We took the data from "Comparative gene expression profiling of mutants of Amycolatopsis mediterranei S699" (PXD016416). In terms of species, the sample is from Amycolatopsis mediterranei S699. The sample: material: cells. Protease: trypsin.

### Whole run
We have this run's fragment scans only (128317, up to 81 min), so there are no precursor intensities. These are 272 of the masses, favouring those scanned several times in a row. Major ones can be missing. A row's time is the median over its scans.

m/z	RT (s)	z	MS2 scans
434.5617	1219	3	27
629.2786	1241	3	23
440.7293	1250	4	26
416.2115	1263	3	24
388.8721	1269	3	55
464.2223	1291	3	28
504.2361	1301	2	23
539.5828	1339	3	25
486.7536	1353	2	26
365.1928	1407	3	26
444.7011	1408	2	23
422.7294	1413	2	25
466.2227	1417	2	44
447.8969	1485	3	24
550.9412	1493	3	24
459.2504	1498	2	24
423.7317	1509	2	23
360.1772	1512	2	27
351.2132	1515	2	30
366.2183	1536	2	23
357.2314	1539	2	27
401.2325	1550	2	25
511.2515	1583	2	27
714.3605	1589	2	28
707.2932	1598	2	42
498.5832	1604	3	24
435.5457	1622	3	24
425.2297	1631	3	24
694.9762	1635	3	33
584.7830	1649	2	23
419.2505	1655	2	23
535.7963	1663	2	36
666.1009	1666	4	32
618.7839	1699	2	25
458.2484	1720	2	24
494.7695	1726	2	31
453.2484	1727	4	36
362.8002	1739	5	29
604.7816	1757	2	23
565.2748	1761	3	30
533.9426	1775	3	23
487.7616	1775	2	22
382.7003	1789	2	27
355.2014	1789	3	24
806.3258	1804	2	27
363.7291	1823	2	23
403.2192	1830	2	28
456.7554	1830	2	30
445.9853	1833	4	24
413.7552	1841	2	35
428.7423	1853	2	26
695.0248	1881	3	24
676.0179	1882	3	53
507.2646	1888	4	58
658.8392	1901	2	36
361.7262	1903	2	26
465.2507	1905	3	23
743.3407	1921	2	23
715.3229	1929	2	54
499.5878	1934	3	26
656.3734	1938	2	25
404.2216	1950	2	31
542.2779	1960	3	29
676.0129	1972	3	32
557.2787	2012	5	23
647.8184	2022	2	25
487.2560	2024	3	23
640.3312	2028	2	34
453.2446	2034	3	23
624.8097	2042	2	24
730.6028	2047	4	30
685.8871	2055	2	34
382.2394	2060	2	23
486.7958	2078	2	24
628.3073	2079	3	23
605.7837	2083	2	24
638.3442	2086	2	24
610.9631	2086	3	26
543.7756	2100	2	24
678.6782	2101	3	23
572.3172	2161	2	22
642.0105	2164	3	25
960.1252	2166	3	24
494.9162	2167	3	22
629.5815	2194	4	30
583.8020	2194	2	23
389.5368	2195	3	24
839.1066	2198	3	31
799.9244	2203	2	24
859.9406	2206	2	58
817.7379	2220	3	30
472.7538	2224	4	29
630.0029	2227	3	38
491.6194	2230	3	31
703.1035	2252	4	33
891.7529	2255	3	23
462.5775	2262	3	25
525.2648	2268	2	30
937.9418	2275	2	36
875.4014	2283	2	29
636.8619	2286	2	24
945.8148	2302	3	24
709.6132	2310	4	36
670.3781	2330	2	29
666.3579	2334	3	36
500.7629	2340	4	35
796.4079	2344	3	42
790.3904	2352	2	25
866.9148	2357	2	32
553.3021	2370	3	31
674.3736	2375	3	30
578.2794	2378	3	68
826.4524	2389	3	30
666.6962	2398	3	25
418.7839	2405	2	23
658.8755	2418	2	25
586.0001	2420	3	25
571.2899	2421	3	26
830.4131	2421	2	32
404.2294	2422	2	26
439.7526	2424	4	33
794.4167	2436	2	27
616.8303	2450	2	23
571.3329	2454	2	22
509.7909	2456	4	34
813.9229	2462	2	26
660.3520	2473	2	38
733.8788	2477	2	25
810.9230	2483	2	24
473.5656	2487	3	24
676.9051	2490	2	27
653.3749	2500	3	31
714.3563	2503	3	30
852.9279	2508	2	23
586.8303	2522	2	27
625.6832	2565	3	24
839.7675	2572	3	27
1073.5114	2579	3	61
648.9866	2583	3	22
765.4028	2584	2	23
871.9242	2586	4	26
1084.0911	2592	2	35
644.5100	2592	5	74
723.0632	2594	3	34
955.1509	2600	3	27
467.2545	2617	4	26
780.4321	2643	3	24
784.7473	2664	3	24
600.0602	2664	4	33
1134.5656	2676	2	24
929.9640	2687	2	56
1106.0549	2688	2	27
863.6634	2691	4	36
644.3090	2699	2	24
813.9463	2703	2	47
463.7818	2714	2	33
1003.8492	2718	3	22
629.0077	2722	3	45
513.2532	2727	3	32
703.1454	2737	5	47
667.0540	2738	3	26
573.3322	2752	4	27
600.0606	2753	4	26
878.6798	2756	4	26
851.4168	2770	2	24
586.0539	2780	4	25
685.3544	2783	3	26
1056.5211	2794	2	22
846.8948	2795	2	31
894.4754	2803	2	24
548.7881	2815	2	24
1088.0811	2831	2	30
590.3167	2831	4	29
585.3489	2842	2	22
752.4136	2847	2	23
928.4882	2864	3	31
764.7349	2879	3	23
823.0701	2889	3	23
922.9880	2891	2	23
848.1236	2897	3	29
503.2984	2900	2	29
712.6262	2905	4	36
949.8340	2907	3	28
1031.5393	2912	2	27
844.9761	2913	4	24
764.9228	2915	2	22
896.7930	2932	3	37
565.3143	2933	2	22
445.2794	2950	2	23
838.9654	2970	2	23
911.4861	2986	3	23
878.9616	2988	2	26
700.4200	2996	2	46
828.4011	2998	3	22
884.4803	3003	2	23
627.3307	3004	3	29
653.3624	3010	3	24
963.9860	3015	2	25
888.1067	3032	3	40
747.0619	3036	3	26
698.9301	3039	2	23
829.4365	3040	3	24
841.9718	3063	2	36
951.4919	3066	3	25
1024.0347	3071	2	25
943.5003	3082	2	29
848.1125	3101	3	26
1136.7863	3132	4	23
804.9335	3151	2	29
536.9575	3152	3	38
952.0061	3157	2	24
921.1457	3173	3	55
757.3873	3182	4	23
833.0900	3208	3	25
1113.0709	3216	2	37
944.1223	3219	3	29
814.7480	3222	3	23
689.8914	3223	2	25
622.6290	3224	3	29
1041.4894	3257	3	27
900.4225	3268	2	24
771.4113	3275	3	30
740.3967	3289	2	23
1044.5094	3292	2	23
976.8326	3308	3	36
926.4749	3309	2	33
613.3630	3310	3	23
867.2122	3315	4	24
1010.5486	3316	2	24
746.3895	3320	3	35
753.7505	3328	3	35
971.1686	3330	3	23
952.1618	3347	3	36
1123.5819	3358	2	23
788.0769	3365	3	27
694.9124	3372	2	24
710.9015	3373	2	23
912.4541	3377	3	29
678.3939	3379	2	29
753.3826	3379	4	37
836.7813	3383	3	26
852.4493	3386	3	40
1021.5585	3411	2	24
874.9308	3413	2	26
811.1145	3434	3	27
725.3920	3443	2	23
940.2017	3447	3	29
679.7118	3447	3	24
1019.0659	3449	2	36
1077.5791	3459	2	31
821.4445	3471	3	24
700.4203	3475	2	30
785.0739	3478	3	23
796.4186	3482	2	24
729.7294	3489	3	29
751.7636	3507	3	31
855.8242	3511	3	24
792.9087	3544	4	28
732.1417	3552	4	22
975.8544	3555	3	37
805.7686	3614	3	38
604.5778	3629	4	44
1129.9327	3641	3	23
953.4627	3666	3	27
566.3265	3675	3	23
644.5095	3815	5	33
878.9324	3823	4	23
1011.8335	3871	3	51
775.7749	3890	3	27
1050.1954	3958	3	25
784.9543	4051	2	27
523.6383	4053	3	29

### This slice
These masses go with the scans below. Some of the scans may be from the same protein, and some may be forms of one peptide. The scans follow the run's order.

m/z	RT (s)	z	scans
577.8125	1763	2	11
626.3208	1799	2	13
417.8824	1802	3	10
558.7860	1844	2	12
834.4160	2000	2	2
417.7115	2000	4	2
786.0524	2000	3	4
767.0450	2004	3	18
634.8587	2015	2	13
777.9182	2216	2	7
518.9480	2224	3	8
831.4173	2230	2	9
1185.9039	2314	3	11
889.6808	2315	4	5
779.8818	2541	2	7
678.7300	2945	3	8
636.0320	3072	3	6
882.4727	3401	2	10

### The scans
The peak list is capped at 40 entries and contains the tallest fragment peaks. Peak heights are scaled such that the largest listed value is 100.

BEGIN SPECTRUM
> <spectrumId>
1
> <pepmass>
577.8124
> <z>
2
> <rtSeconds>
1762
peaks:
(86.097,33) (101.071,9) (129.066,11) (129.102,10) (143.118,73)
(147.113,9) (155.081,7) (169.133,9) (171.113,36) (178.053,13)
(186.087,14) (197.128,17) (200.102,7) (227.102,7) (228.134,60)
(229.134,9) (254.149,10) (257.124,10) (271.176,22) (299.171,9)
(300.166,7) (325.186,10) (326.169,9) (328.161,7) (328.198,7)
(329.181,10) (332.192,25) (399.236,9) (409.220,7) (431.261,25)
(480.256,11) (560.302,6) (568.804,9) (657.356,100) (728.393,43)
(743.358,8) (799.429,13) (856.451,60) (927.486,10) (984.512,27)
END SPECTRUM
Fragment annotation: 147.113: y1; 332.192: y3; 431.261: y4; 560.302: y5; 657.356: y6; 329.181: y6^2+; 728.393: y7; 799.429: y8; 856.451: y9; 927.486: y10; 984.512: y11; 171.113: b2; 228.134: b3; 299.171: b4; 129.102: y1-H2O; 409.220: b6-H2O; 480.256: b7-H2O; 143.118: a2; 271.176: a4; 568.804: prec-H2O^2+; 129.066: int. GA; 186.087: int. GQ; 200.102: int. AGA; 227.102: int. PE; 257.124: int. GAGA; 326.169: int. PEV; 86.097: immonium L/I; 101.071: immonium Q
Possible peptides:
1) GLGAGAAPEVGQK (0.99)
Source protein: Cell division protein FtsZ (ftsZ, A0A9R0NVP3)

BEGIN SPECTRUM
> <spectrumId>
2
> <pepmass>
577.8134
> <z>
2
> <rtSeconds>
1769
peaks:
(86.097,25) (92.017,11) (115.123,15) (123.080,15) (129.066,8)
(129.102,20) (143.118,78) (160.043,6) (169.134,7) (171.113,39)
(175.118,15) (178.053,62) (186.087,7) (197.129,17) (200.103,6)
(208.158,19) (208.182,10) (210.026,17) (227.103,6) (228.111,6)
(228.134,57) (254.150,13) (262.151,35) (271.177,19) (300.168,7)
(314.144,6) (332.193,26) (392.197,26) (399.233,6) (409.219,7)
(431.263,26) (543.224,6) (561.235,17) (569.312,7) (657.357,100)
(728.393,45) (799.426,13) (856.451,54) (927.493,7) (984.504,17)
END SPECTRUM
Same precursor as scan 1 and at about the same time. The peaks in common include that scan's y3, y4, y6, y7, y8, y9, y10 and y11.
Fragment annotation: 332.193: y3; 431.263: y4; 657.357: y6; 728.393: y7; 799.426: y8; 856.451: y9; 927.493: y10; 984.504: y11; 171.113: b2; 228.134: b3; 129.102: y1-H2O; 409.219: b6-H2O; 143.118: a2; 129.066: int. GA; 186.087: int. GQ; 200.103: int. AGA; 227.103: int. PE; 86.097: immonium L/I
Possible peptides:
1) GLGAGAAPEVGQK (0.99)
Source protein: Cell division protein FtsZ (ftsZ, A0A9R0NVP3)

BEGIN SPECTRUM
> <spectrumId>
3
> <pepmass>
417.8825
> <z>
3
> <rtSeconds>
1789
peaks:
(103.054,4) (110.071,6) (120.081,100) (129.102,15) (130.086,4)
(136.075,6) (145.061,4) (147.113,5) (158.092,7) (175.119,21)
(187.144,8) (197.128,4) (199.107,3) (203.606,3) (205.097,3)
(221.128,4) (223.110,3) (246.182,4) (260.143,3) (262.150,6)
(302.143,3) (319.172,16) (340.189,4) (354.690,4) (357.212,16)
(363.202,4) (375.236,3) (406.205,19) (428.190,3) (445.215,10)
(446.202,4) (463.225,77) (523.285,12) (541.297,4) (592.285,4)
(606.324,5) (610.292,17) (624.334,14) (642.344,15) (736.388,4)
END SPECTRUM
Fragment annotation: 175.119: y1; 262.150: y2; 319.172: y3; 406.205: y4; 203.606: y4^2+; 463.225: y5; 610.292: y6; 357.212: b3; 541.297: b5; 642.344: b6; 158.092: y1-NH3; 302.143: y3-NH3; 445.215: y5-H2O; 446.202: y5-NH3; 223.110: y5-H2O^2+; 592.285: y6-H2O; 340.189: b3-NH3; 523.285: b5-H2O; 624.334: b6-H2O; 145.061: int. GS; 205.097: int. FG; 120.081: immonium F
Possible peptides:
1) KLDPSTFGSGSR (0.99)
Source protein: Cell division protein FtsZ (ftsZ, A0A9R0NVP3)

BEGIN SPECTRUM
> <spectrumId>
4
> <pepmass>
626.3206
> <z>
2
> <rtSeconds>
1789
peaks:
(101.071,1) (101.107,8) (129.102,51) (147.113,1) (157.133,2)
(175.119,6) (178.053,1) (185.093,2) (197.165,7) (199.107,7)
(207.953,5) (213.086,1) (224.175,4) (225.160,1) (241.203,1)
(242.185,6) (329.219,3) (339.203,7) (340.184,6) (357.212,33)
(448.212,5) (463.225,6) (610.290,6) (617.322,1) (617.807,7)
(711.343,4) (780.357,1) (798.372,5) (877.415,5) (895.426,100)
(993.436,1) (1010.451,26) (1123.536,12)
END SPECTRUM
Same neutral mass as scan 3, at another charge and at about the same time. Shared peaks include that scan's b3, y1, y5 and y6.
Fragment annotation: 175.119: y1; 463.225: y5; 610.290: y6; 711.343: y7; 798.372: y8; 895.426: y9; 448.212: y9^2+; 1010.451: y10; 1123.536: y11; 242.185: b2; 357.212: b3; 780.357: y8-H2O; 877.415: y9-H2O; 224.175: b2-H2O; 225.160: b2-NH3; 339.203: b3-H2O; 340.184: b3-NH3; 101.107: a1; 329.219: a3; 617.807: prec-NH3^2+; 185.093: int. PS; 213.086: int. DP
Possible peptides:
1) KLDPSTFGSGSR (0.99)
Source protein: Cell division protein FtsZ (ftsZ, A0A9R0NVP3)

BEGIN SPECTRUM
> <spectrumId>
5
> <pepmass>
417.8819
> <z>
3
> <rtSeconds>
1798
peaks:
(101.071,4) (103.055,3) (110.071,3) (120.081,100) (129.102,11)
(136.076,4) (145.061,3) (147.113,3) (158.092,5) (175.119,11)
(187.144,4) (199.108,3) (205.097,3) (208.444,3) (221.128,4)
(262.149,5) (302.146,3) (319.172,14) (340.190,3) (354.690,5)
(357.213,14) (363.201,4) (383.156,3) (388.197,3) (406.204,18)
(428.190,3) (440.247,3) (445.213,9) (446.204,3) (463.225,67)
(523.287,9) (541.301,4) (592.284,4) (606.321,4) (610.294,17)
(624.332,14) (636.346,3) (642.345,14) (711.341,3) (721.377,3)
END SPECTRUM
Same precursor as scan 3 and at about the same time. Recurring here: that scan's b5, b6, y1, y2, y3, y4, y5 and y6.
Fragment annotation: 175.119: y1; 262.149: y2; 319.172: y3; 406.204: y4; 463.225: y5; 610.294: y6; 711.341: y7; 357.213: b3; 541.301: b5; 642.345: b6; 158.092: y1-NH3; 302.146: y3-NH3; 388.197: y4-H2O; 445.213: y5-H2O; 592.284: y6-H2O; 340.190: b3-NH3; 523.287: b5-H2O; 624.332: b6-H2O; 145.061: int. GS; 205.097: int. FG; 120.081: immonium F
Possible peptides:
1) KLDPSTFGSGSR (0.99)
Source protein: Cell division protein FtsZ (ftsZ, A0A9R0NVP3)

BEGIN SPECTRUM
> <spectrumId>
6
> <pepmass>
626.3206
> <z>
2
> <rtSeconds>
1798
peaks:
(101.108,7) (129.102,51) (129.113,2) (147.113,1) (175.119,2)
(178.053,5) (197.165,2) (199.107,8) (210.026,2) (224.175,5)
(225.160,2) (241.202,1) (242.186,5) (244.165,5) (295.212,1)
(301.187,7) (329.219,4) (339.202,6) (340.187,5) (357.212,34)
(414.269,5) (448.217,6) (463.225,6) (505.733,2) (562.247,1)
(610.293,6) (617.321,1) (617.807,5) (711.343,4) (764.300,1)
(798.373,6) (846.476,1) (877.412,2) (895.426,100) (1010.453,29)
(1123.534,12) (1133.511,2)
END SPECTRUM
The same precursor as scan 4 and at about the same time. Shared peaks include that scan's y5, y6, y7, y8, y9, y9^2+, y10 and y11.
Fragment annotation: 175.119: y1; 463.225: y5; 610.293: y6; 711.343: y7; 798.373: y8; 895.426: y9; 448.217: y9^2+; 1010.453: y10; 505.733: y10^2+; 1123.534: y11; 242.186: b2; 357.212: b3; 877.412: y9-H2O; 224.175: b2-H2O; 225.160: b2-NH3; 339.202: b3-H2O; 340.187: b3-NH3; 101.108: a1; 329.219: a3; 617.807: prec-NH3^2+; 129.113: immonium R
Possible peptides:
1) KLDPSTFGSGSR (0.99)
Source protein: Cell division protein FtsZ (ftsZ, A0A9R0NVP3)

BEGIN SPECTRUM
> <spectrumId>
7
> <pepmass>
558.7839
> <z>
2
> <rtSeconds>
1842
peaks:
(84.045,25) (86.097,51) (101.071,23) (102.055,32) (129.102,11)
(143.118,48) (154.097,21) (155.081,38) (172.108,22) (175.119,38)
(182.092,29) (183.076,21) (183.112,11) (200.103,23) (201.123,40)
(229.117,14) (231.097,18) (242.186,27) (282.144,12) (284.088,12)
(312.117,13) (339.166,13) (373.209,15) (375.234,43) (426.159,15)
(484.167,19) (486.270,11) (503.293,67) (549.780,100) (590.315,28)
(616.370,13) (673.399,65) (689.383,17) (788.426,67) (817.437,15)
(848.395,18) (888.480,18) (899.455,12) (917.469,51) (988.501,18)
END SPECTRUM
Fragment annotation: 175.119: y1; 375.234: y3; 503.293: y4; 616.370: y5; 673.399: y6; 788.426: y7; 917.469: y8; 988.501: y9; 200.103: b2; 486.270: y4-NH3; 899.455: y8-H2O; 182.092: b2-H2O; 183.076: b2-NH3; 312.117: b3-NH3; 426.159: b4-H2O; 484.167: b5-NH3; 101.071: a1; 172.108: a2; 549.780: prec-H2O^2+; 183.112: int. SL-H2O; 201.123: int. SL; 84.045: immonium E-H2O; 86.097: immonium L/I; 102.055: immonium E
Possible peptides:
1) QAEDGIQSLR (0.99)
Source protein: Cell division protein FtsZ (ftsZ, A0A9R0NVP3)
Likely interfering peptide: EVAGAVGLDASK (2+, m/z 558.80): 229.117: b2; 590.315: y6; 689.383: y7; 817.437: y9; 888.480: y10

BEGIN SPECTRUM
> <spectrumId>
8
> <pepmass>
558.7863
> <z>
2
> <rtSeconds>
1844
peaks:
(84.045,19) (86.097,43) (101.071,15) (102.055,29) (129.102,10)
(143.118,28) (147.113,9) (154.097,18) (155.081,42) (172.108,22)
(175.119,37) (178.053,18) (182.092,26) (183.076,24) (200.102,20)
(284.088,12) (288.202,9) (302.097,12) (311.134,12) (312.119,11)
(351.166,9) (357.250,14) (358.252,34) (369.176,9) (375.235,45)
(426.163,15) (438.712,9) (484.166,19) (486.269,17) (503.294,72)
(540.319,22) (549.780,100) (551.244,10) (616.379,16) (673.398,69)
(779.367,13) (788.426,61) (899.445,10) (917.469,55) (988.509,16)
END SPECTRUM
Same precursor as scan 7 and at about the same time. Recurring here: that scan's y1, y3, y4, y5, y6, y7, y8 and y9.
Fragment annotation: 175.119: y1; 288.202: y2; 375.235: y3; 503.294: y4; 616.379: y5; 673.398: y6; 788.426: y7; 917.469: y8; 988.509: y9; 200.102: b2; 486.269: y4-NH3; 182.092: b2-H2O; 183.076: b2-NH3; 311.134: b3-H2O; 312.119: b3-NH3; 426.163: b4-H2O; 484.166: b5-NH3; 101.071: a1; 172.108: a2; 549.780: prec-H2O^2+; 284.088: int. EDG-H2O; 302.097: int. EDG; 84.045: immonium E-H2O; 86.097: immonium L/I; 102.055: immonium E
Possible peptides:
1) QAEDGIQSLR (0.99)
Source protein: Cell division protein FtsZ (ftsZ, A0A9R0NVP3)

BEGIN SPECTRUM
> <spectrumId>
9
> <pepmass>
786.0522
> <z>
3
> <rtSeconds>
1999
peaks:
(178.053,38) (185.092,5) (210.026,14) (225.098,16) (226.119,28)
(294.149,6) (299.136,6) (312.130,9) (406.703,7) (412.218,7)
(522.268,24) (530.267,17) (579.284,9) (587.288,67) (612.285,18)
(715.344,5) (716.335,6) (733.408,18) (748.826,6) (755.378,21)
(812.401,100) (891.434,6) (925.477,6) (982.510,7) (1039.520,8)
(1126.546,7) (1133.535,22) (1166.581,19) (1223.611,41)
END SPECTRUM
Fragment annotation: nothing assigned
Possible peptides: not identified

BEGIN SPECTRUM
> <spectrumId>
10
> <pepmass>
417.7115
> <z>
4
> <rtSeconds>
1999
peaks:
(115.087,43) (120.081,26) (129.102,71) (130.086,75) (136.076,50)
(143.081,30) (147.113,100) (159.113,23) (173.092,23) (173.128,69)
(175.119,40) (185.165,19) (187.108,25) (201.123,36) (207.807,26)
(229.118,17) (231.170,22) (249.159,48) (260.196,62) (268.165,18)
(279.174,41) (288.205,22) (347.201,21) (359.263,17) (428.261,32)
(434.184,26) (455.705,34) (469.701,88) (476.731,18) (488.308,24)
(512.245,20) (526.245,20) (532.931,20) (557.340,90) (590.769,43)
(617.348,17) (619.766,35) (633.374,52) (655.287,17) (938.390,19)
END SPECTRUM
Fragment annotation: 147.113: y1; 260.196: y2; 359.263: y3; 488.308: y4; 617.348: y5; 532.931: y13^3+; 143.081: b2; 938.390: b8; 469.701: b8^2+; 526.245: b9^2+; 590.769: b10^2+; 655.287: b11^2+; 129.102: y1-H2O; 130.086: y1-NH3; 115.087: a2
Possible peptides:
1) AAEDHREEIEEVIK (0.99)
Source protein: Cell division protein FtsZ (ftsZ, A0A9R0NVP3)

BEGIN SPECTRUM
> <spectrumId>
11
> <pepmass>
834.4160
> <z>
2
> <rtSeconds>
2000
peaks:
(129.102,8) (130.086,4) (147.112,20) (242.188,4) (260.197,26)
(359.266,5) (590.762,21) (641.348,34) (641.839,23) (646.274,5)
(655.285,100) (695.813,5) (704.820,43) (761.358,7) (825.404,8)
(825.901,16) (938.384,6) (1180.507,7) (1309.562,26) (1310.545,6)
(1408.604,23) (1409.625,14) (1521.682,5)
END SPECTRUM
Same neutral mass as scan 10, in a different charge state and at about the same time. Recurring here: scan 10's b8, b10^2+, b11^2+, y1, y2 and y3.
Fragment annotation: 147.112: y1; 260.197: y2; 359.266: y3; 641.348: y10^2+; 938.384: b8; 1180.507: b10; 590.762: b10^2+; 1309.562: b11; 655.285: b11^2+; 704.820: b12^2+; 761.358: b13^2+; 129.102: y1-H2O; 130.086: y1-NH3; 242.188: y2-H2O; 646.274: b11-H2O^2+; 695.813: b12-H2O^2+; 825.404: prec-H2O^2+; 825.901: prec-NH3^2+
Possible peptides:
1) AAEDHREEIEEVIK (0.90)
Source protein: Cell division protein FtsZ (ftsZ, A0A9R0NVP3)

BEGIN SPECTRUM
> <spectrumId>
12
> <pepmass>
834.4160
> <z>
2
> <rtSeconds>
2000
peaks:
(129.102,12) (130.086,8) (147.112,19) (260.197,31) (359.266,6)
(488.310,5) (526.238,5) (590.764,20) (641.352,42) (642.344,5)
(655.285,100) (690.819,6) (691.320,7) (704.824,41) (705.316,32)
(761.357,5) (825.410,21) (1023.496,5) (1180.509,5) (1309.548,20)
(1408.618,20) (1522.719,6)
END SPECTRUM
The same precursor as scan 11 and at about the same time. The peaks in common include scan 11's b11, b11^2+, b12^2+, b13^2+, y1, y2, y3 and y10^2+.
Fragment annotation: 147.112: y1; 260.197: y2; 359.266: y3; 488.310: y4; 641.352: y10^2+; 526.238: b9^2+; 1180.509: b10; 590.764: b10^2+; 1309.548: b11; 655.285: b11^2+; 1408.618: b12; 704.824: b12^2+; 761.357: b13^2+; 129.102: y1-H2O; 130.086: y1-NH3; 825.410: prec-H2O^2+
Possible peptides:
1) AAEDHREEIEEVIK (0.90)
Source protein: Cell division protein FtsZ (ftsZ, A0A9R0NVP3)

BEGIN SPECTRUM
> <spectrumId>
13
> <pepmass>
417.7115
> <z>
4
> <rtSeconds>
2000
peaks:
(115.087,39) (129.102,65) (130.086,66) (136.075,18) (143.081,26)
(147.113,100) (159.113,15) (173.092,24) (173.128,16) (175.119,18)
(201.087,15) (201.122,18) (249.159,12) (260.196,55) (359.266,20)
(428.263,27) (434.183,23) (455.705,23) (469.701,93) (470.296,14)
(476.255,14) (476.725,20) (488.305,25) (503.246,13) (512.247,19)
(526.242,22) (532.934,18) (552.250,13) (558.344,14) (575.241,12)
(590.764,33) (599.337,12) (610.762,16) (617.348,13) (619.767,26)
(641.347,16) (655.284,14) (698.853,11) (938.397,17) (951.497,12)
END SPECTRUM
The same precursor as scan 10 and at about the same time. Shared peaks include scan 10's b10^2+, b11^2+, y1, y2, y3, y4, y5 and y13^3+.
Fragment annotation: 147.113: y1; 260.196: y2; 359.266: y3; 488.305: y4; 617.348: y5; 641.347: y10^2+; 698.853: y11^2+; 532.934: y13^3+; 143.081: b2; 938.397: b8; 469.701: b8^2+; 526.242: b9^2+; 590.764: b10^2+; 655.284: b11^2+; 129.102: y1-H2O; 130.086: y1-NH3; 470.296: y4-H2O; 599.337: y5-H2O; 115.087: a2; 173.092: int. AE-CO; 201.087: int. AE; 552.250: int. HREE
Possible peptides:
1) AAEDHREEIEEVIK (0.99)
Source protein: Cell division protein FtsZ (ftsZ, A0A9R0NVP3)

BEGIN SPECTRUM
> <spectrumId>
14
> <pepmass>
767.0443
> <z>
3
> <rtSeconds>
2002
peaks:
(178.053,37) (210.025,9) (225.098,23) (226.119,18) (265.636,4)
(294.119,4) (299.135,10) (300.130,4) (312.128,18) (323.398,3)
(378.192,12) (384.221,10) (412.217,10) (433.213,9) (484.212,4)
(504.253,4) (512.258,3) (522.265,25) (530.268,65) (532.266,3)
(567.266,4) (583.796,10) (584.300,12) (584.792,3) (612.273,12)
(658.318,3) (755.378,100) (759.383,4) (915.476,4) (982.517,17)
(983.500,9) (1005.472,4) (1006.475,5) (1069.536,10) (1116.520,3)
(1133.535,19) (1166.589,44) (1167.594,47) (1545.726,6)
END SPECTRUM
Fragment annotation: 433.213: y5; 530.268: y6; 265.636: y6^2+; 658.318: y7; 755.378: y8; 378.192: y8^2+; 982.517: y11; 1069.536: y12; 1166.589: y13; 583.796: y13^2+; 225.098: b2; 312.128: b3; 522.265: b5; 1005.472: b11; 1133.535: b12; 567.266: b12^2+; 512.258: y6-H2O; 294.119: b3-H2O; 504.253: b5-H2O; 759.383: b8-H2O; 226.119: int. QP; 299.135: int. PSGG; 300.130: int. GNQ; 412.217: int. PSGGL; 484.212: int. PSAGGN; 584.300: y13^2+ 13C; 1006.475: b11 13C; 1167.594: y13 13C
Possible peptides:
1) SHSPLPSAGGNQPSGGLPQPGGGSR (0.90)
Source protein: Cell division protein FtsZ (ftsZ, A0A9R0NVP3)

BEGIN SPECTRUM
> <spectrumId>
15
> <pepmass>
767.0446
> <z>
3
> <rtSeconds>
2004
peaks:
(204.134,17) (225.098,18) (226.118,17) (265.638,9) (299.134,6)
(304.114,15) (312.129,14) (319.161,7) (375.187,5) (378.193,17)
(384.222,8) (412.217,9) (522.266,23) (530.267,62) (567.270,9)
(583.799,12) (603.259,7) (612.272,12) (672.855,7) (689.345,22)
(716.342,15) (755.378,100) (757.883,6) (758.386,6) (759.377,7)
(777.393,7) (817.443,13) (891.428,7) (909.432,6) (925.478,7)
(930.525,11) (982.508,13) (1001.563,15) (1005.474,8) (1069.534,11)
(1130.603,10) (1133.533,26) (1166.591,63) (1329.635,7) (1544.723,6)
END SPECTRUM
The same precursor as scan 14 and at about the same time. The peaks in common include that scan's y6, y6^2+, y8, y8^2+, y11, y12, y13 and y13^2+.
Fragment annotation: 530.267: y6; 265.638: y6^2+; 755.378: y8; 378.193: y8^2+; 925.478: y10; 982.508: y11; 1069.534: y12; 1166.591: y13; 583.799: y13^2+; 225.098: b2; 312.129: b3; 522.266: b5; 777.393: b8; 891.428: b10; 1005.474: b11; 1133.533: b12; 567.270: b12^2+; 716.342: b16^2+; 759.377: b8-H2O; 226.118: int. QP; 299.134: int. PSGG; 412.217: int. PSGGL
Possible peptides:
1) SHSPLPSAGGNQPSGGLPQPGGGSR (0.99)
Source protein: Cell division protein FtsZ (ftsZ, A0A9R0NVP3)

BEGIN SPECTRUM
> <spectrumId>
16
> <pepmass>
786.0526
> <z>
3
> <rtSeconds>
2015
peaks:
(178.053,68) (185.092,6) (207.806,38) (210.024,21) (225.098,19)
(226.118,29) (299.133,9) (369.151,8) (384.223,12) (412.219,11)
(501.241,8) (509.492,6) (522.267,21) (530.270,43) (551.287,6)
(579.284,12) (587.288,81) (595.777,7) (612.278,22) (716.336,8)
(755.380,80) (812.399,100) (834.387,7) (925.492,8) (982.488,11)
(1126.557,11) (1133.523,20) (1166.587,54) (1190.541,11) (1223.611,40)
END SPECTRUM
Fragment annotation: nothing assigned
Possible peptides: none found

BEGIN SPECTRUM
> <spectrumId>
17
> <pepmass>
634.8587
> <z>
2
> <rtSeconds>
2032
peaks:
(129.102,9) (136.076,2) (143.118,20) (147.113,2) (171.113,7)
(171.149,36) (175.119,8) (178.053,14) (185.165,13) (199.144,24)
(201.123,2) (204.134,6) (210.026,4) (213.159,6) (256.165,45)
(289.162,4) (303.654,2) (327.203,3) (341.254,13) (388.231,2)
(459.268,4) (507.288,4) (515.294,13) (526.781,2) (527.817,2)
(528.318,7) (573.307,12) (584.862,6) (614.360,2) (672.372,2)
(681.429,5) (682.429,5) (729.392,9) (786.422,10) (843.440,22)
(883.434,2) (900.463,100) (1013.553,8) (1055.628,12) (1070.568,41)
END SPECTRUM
Fragment annotation: 175.119: y1; 289.162: y2; 388.231: y3; 459.268: y4; 573.307: y5; 672.372: y6; 729.392: y7; 786.422: y8; 843.440: y9; 900.463: y10; 1013.553: y11; 1070.568: y12; 199.144: b2; 256.165: b3; 883.434: y10-NH3; 171.149: a2; 143.118: int. GI-CO; 171.113: int. GI; 327.203: int. VGIG
Possible peptides:
1) VVGIGGGGVNAVNR (0.99)
Source protein: Cell division protein FtsZ (ftsZ, A0A9R0NVP3)

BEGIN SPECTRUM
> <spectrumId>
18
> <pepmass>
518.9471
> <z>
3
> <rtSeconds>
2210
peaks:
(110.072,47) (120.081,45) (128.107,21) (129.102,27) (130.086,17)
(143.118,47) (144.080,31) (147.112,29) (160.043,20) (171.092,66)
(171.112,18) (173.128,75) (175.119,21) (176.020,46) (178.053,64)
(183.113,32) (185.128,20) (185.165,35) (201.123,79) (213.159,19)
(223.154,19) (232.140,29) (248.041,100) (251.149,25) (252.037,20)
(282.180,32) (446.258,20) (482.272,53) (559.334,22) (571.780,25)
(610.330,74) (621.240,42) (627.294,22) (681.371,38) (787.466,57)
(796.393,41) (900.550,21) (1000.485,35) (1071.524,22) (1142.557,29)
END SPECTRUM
Fragment annotation: 147.112: y1; 482.272: y4; 610.330: y6; 681.371: y7; 796.393: y8; 1000.485: y10; 1071.524: y11; 1142.557: y12; 571.780: y12^2+; 201.123: b2; 129.102: y1-H2O; 130.086: y1-NH3; 183.113: b2-H2O; 282.180: b3-H2O; 173.128: a2; 185.128: int. IA; 185.165: int. VI-CO; 213.159: int. VI; 110.072: immonium H; 120.081: immonium F
Possible peptides:
1) VTVIAAGFDAGAPTHK (0.99)
Source protein: Cell division protein FtsZ (ftsZ, A0A9R0NVP3)

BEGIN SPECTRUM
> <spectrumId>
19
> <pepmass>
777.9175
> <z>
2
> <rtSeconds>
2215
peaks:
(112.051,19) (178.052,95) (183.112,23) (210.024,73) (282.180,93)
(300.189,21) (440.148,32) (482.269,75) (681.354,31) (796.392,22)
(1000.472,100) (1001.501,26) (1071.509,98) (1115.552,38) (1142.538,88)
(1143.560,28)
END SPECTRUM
Same neutral mass as scan 18, in a different charge state and at about the same time. Shared peaks include that scan's y4, y8, y10, y11 and y12.
Fragment annotation: 482.269: y4; 681.354: y7; 796.392: y8; 1000.472: y10; 1071.509: y11; 1142.538: y12; 300.189: b3; 183.112: b2-H2O; 282.180: b3-H2O
Possible peptides:
1) VTVIAAGFDAGAPTHK (0.90)
Source protein: Cell division protein FtsZ (ftsZ, A0A9R0NVP3)

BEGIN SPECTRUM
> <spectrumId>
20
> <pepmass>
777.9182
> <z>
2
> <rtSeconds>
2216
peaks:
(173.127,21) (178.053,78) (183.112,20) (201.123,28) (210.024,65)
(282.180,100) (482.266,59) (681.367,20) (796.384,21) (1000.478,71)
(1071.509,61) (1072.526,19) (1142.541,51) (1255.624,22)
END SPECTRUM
Same precursor as scan 19 and at about the same time. Shared peaks include that scan's y4, y7, y8, y10, y11 and y12.
Fragment annotation: 482.266: y4; 681.367: y7; 796.384: y8; 1000.478: y10; 1071.509: y11; 1142.541: y12; 1255.624: y13; 201.123: b2; 183.112: b2-H2O; 282.180: b3-H2O; 173.127: a2
Possible peptides:
1) VTVIAAGFDAGAPTHK (0.99)
Source protein: Cell division protein FtsZ (ftsZ, A0A9R0NVP3)

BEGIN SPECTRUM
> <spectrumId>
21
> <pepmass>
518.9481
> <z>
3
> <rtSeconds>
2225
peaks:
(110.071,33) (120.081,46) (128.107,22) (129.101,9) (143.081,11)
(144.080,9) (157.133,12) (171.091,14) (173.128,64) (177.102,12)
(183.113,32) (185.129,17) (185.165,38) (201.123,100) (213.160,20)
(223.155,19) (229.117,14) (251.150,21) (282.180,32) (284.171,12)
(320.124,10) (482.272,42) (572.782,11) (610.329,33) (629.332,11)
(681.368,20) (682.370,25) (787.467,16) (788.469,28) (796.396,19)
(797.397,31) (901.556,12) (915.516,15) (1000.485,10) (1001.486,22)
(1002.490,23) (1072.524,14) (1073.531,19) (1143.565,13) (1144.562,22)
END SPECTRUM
The same neutral mass as scan 20, in a different charge state and at about the same time. Recurring here: scan 20's b2, y4, y7, y8 and y10.
Fragment annotation: 284.171: y2; 482.272: y4; 610.329: y6; 681.368: y7; 796.396: y8; 1000.485: y10; 201.123: b2; 129.101: y1-H2O; 183.113: b2-H2O; 282.180: b3-H2O; 173.128: a2; 143.081: int. AA; 157.133: int. IA-CO; 185.129: int. IA; 185.165: int. VI-CO; 213.160: int. VI; 320.124: int. GFD; 110.071: immonium H; 120.081: immonium F
Possible peptides:
1) VTVIAAGFDAGAPTHK (0.90)
Source protein: Cell division protein FtsZ (ftsZ, A0A9R0NVP3)

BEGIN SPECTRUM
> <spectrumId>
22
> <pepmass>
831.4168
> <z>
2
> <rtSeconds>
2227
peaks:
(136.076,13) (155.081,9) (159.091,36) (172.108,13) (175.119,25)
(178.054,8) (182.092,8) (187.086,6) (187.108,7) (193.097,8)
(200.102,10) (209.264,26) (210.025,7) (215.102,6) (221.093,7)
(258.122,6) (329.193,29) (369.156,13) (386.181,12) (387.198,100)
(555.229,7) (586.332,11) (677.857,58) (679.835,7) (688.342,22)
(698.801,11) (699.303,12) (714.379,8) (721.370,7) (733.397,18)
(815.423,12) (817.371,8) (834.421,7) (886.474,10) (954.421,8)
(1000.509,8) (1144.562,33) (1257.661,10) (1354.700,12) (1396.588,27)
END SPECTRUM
Fragment annotation: 175.119: y1; 329.193: y3; 586.332: y6; 714.379: y7; 815.423: y8; 886.474: y9; 1000.509: y10; 1144.562: y12; 1257.661: y13; 1354.700: y14; 677.857: y14^2+; 721.370: y15^2+; 221.093: b2; 193.097: a2; 136.076: immonium Y
Possible peptides:
1) GYSPLGSNATQGSLPGR (0.99)
Source protein: Cell division protein FtsZ (ftsZ, A0A9R0NVP3)
Likely interfering peptide: QAWADAGYTEPTDEHTDVDPDR (3+, m/z 830.35): 200.102: b2; 386.181: b3; 387.198: y3; 817.371: y7; 954.421: y8; 1396.588: y12

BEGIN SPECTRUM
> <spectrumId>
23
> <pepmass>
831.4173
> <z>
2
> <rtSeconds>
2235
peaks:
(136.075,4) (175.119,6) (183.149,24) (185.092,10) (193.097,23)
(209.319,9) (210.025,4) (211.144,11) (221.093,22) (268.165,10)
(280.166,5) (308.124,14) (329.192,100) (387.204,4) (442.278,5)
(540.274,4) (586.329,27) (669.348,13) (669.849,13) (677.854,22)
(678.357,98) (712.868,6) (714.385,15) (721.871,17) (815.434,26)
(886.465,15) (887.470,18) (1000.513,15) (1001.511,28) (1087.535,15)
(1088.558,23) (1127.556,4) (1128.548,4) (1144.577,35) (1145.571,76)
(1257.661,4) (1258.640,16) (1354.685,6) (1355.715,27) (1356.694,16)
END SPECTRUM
The same precursor as scan 22 and at about the same time. Recurring here: that scan's y7, y8, y9, y10, y12, y13, y14 and y14^2+.
Fragment annotation: 175.119: y1; 329.192: y3; 442.278: y4; 586.329: y6; 714.385: y7; 815.434: y8; 886.465: y9; 1000.513: y10; 1087.535: y11; 1144.577: y12; 1257.661: y13; 1354.685: y14; 677.854: y14^2+; 221.093: b2; 308.124: b3; 1127.556: y12-NH3; 669.348: y14-NH3^2+; 712.868: y15-NH3^2+; 193.097: a2; 183.149: int. PL-CO; 185.092: int. SP; 211.144: int. PL; 268.165: int. PLG; 540.274: int. PLGSNA; 136.075: immonium Y; 669.849: y14-NH3^2+ 13C
Possible peptides:
1) GYSPLGSNATQGSLPGR (0.99)
Source protein: Cell division protein FtsZ (ftsZ, A0A9R0NVP3)

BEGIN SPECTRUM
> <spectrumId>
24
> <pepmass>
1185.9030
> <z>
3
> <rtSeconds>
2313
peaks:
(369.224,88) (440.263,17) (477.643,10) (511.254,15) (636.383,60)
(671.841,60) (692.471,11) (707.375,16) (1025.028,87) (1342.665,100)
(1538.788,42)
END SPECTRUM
Fragment annotation: 369.224: y3; 440.263: y4; 636.383: y6; 1342.665: y14; 671.841: y14^2+; 1538.788: y16; 1025.028: y22^2+; 511.254: int. PPSGAT
Possible peptides:
1) GSSTASASAGQVSNSQSPPSGATPVPSAGSSGYPVAPPR (0.60)
Source protein: Cell division protein FtsZ (ftsZ, A0A9R0NVP3), if the peptide is right

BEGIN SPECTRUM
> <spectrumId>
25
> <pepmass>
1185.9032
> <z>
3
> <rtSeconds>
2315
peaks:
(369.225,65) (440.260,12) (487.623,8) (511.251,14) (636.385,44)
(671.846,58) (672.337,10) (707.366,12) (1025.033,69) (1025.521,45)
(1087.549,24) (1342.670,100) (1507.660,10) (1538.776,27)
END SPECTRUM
Fragment annotation: 369.225: y3; 440.260: y4; 636.385: y6; 1087.549: y11; 1342.670: y14; 671.846: y14^2+; 1538.776: y16; 1025.033: y22^2+; 1507.660: b17; 511.251: int. PPSGAT
Possible peptides:
1) GSSTASASAGQVSNSQSPPSGATPVPSAGSSGYPVAPPR (0.60)
Source protein: Cell division protein FtsZ (ftsZ, A0A9R0NVP3), if the peptide is right

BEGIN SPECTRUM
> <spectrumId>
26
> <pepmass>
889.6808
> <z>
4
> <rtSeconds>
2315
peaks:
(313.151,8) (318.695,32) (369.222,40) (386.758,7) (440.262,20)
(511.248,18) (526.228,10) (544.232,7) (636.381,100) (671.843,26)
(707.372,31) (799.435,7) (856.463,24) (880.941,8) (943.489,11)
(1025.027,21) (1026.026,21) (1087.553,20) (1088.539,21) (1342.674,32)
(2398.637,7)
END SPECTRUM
Fragment annotation: 369.222: y3; 440.262: y4; 636.381: y6; 318.695: y6^2+; 799.435: y7; 856.463: y8; 943.489: y9; 1087.553: y11; 1342.674: y14; 671.843: y14^2+; 1025.027: y22^2+; 544.232: b7-H2O; 313.151: int. QSP; 511.248: int. PPSGAT
Possible peptides:
1) GSSTASASAGQVSNSQSPPSGATPVPSAGSSGYPVAPPR (0.60)
Source protein: Cell division protein FtsZ (ftsZ, A0A9R0NVP3), if the peptide is right

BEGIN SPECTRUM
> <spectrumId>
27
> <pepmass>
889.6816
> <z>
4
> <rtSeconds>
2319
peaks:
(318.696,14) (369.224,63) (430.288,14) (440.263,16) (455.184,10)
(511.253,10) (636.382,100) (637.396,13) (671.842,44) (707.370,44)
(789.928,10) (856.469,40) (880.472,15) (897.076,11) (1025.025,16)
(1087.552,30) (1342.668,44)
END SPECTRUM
Fragment annotation: 369.224: y3; 440.263: y4; 636.382: y6; 318.696: y6^2+; 856.469: y8; 1087.552: y11; 1342.668: y14; 671.842: y14^2+; 1025.025: y22^2+; 511.253: int. PPSGAT
Possible peptides:
1) GSSTASASAGQVSNSQSPPSGATPVPSAGSSGYPVAPPR (0.60)
Source protein: Cell division protein FtsZ (ftsZ, A0A9R0NVP3), if the peptide is right

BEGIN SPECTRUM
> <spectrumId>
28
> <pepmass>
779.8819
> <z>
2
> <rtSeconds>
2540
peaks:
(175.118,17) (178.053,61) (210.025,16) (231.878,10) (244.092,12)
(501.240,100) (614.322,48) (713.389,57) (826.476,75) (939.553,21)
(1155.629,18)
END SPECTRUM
Fragment annotation: 175.118: y1; 501.240: y4; 614.322: y5; 713.389: y6; 826.476: y7; 939.553: y8; 1155.629: y10; 244.092: b2
Possible peptides:
1) NEC[Carbamidomethyl]DTLIVIPNDR (0.99)
Source protein: Cell division protein FtsZ (ftsZ, A0A9R0NVP3)

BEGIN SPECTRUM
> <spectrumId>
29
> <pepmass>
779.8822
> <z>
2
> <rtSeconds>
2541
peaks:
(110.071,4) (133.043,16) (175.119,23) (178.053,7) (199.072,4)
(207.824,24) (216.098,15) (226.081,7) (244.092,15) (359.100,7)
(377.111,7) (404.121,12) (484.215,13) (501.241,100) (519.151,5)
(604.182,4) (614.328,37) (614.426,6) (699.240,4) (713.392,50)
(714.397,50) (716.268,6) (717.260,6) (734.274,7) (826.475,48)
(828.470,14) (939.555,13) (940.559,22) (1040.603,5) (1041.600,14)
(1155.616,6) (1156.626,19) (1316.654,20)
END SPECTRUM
Same precursor as scan 28 and at about the same time. Shared peaks include scan 28's b2, y1, y4, y5, y6, y7, y8 and y10.
Fragment annotation: 175.119: y1; 501.241: y4; 614.328: y5; 713.392: y6; 826.475: y7; 939.555: y8; 1040.603: y9; 1155.616: y10; 244.092: b2; 404.121: b3; 519.151: b4; 484.215: y4-NH3; 226.081: b2-H2O; 716.268: b6-NH3; 216.098: a2; 359.100: int. C[Carbamidomethyl]DT-H2O; 377.111: int. C[Carbamidomethyl]DT; 133.043: immonium C(cam)
Possible peptides:
1) NEC[Carbamidomethyl]DTLIVIPNDR (0.99)
Source protein: Cell division protein FtsZ (ftsZ, A0A9R0NVP3)

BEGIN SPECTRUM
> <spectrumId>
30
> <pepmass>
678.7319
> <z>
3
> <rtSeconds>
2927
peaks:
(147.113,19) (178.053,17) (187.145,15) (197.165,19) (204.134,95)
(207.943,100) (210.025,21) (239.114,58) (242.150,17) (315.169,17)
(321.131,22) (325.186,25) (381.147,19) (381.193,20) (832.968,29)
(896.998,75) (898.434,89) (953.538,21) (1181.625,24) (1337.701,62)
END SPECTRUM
Fragment annotation: 147.113: y1; 204.134: y2; 1181.625: y10; 1337.701: y12; 832.968: y15^2+; 896.998: y17^2+; 953.538: y18^2+; 242.150: int. LGA
Possible peptides:
1) KLGALTIGVVTRPFTFEGK (0.90)
Source protein: Cell division protein FtsZ (ftsZ, A0A9R0NVP3)

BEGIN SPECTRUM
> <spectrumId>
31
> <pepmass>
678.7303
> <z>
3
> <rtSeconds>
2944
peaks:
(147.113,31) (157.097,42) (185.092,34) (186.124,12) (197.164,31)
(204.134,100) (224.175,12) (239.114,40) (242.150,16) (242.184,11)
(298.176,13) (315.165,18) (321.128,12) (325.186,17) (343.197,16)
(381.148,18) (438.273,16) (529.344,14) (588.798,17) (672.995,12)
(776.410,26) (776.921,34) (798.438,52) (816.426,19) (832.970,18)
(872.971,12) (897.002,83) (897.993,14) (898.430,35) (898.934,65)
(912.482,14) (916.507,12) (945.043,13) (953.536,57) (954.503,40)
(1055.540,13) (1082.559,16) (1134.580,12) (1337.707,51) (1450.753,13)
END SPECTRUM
The same precursor as scan 30 and at about the same time. The peaks in common include that scan's y1, y2, y12, y15^2+, y17^2+ and y18^2+.
Fragment annotation: 147.113: y1; 204.134: y2; 1082.559: y9; 1337.707: y12; 832.970: y15^2+; 897.002: y17^2+; 953.536: y18^2+; 242.184: b2; 186.124: y2-H2O; 315.165: y3-H2O; 945.043: y18-NH3^2+; 224.175: b2-H2O; 242.150: int. LGA; 343.197: int. GALT
Possible peptides:
1) KLGALTIGVVTRPFTFEGK (0.90)
Source protein: Cell division protein FtsZ (ftsZ, A0A9R0NVP3)

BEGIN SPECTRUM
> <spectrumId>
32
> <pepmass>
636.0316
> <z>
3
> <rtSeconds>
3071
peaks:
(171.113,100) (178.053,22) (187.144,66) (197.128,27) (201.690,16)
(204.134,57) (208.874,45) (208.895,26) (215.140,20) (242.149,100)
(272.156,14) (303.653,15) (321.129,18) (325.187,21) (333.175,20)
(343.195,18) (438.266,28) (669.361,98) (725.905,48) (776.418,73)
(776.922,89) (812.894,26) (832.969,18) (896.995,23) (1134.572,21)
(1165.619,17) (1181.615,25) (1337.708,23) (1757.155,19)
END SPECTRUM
Compared with scan 31, the neutral mass is about 128.10 Da lighter. Recurring here: scan 31's y2, y12, y15^2+ and y17^2+.
Fragment annotation: 204.134: y2; 333.175: y3; 1181.615: y10; 1337.708: y12; 669.361: y12^2+; 725.905: y13^2+; 776.418: y14^2+; 832.969: y15^2+; 896.995: y17^2+; 171.113: b2; 242.149: b3; 438.266: b5-H2O; 187.144: int. LT-CO; 197.128: int. LT-H2O; 215.140: int. LT; 343.195: int. GALT; 776.922: y14^2+ 13C
Possible peptides:
1) LGALTIGVVTRPFTFEGK (0.99)
Source protein: Cell division protein FtsZ (ftsZ, A0A9R0NVP3)

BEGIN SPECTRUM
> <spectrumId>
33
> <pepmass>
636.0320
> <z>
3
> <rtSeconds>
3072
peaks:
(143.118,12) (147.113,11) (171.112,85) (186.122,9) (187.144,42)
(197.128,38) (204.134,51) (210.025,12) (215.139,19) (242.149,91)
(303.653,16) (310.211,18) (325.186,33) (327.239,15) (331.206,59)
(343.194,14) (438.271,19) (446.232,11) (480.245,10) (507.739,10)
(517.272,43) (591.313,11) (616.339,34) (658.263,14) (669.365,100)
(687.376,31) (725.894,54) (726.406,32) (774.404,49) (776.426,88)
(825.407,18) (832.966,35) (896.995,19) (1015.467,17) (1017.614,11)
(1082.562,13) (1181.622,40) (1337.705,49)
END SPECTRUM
Same precursor as scan 32 and at about the same time. The peaks in common include scan 32's y2, y10, y12, y12^2+, y13^2+, y14^2+, y15^2+ and y17^2+.
Fragment annotation: 147.113: y1; 204.134: y2; 480.245: y4; 825.407: y7; 1082.562: y9; 1181.622: y10; 591.313: y10^2+; 1337.705: y12; 669.365: y12^2+; 725.894: y13^2+; 776.426: y14^2+; 832.966: y15^2+; 896.995: y17^2+; 171.112: b2; 242.149: b3; 186.122: y2-H2O; 438.271: b5-H2O; 143.118: a2; 187.144: int. LT-CO; 197.128: int. LT-H2O; 215.139: int. LT; 343.194: int. GALT
Possible peptides:
1) LGALTIGVVTRPFTFEGK (0.99)
Source protein: Cell division protein FtsZ (ftsZ, A0A9R0NVP3)
Likely interfering peptide: QFFDHPLFVSAVADGVR (3+, m/z 635.66): 331.206: y3; 446.232: y4; 517.272: y5; 616.339: y6; 687.376: y7; 774.404: y8

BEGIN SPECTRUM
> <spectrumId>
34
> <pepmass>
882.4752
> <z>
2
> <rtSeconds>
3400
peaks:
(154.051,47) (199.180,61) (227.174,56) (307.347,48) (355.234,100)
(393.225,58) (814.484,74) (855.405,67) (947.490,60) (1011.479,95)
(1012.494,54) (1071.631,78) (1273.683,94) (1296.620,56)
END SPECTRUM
Fragment annotation: 393.225: y3; 855.405: y7; 1011.479: y9; 1296.620: y12; 227.174: b2; 355.234: b3; 947.490: y9-CH4SO; 199.180: a2
Possible peptides:
1) LLQLGDIGVSLM[Oxidation]DAFR (0.90)
Source protein: Cell division protein FtsZ (ftsZ, A0A9R0NVP3)

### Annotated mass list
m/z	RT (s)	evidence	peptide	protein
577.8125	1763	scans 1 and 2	GLGAGAAPEVGQK	ftsZ
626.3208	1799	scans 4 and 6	KLDPSTFGSGSR	ftsZ
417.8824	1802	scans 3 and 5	KLDPSTFGSGSR	ftsZ
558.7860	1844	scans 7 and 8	QAEDGIQSLR	ftsZ
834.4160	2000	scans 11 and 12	AAEDHREEIEEVIK	ftsZ
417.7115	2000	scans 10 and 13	AAEDHREEIEEVIK	ftsZ
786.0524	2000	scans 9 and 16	unlabelled	-
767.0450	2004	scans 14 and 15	SHSPLPSAGGNQPSGGLPQPGGGSR	ftsZ
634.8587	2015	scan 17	VVGIGGGGVNAVNR	ftsZ
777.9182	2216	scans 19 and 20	VTVIAAGFDAGAPTHK	ftsZ
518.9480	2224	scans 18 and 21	VTVIAAGFDAGAPTHK	ftsZ
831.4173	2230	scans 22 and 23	GYSPLGSNATQGSLPGR	ftsZ
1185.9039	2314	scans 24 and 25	GSSTASASAGQVSNSQSPPSGATPVPSAGSSGYPVAPPR (uncertain)	ftsZ, if the peptide is right
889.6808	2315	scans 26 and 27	GSSTASASAGQVSNSQSPPSGATPVPSAGSSGYPVAPPR (uncertain)	ftsZ, if the peptide is right
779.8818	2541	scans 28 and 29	NEC[Carbamidomethyl]DTLIVIPNDR	ftsZ
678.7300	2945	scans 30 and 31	KLGALTIGVVTRPFTFEGK	ftsZ
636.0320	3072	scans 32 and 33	LGALTIGVVTRPFTFEGK	ftsZ
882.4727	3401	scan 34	LLQLGDIGVSLM[Oxidation]DAFR	ftsZ

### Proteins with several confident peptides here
- Scans 1, 2, 3, 4, 5, 6, 7, 8, 10, 11, 12, 13, 14, 15, 17, 18, 19, 20, 21, 22, 23, 28, 29, 30, 31, 32, 33 and 34: 12 peptides of Cell division protein FtsZ (ftsZ, A0A9R0NVP3). These scans cover residues 13-26, 65-91, 120-138, 143-181, 305-332 and 372-413 of its 434 residues. Scans 24, 25, 26 and 27 may belong here too.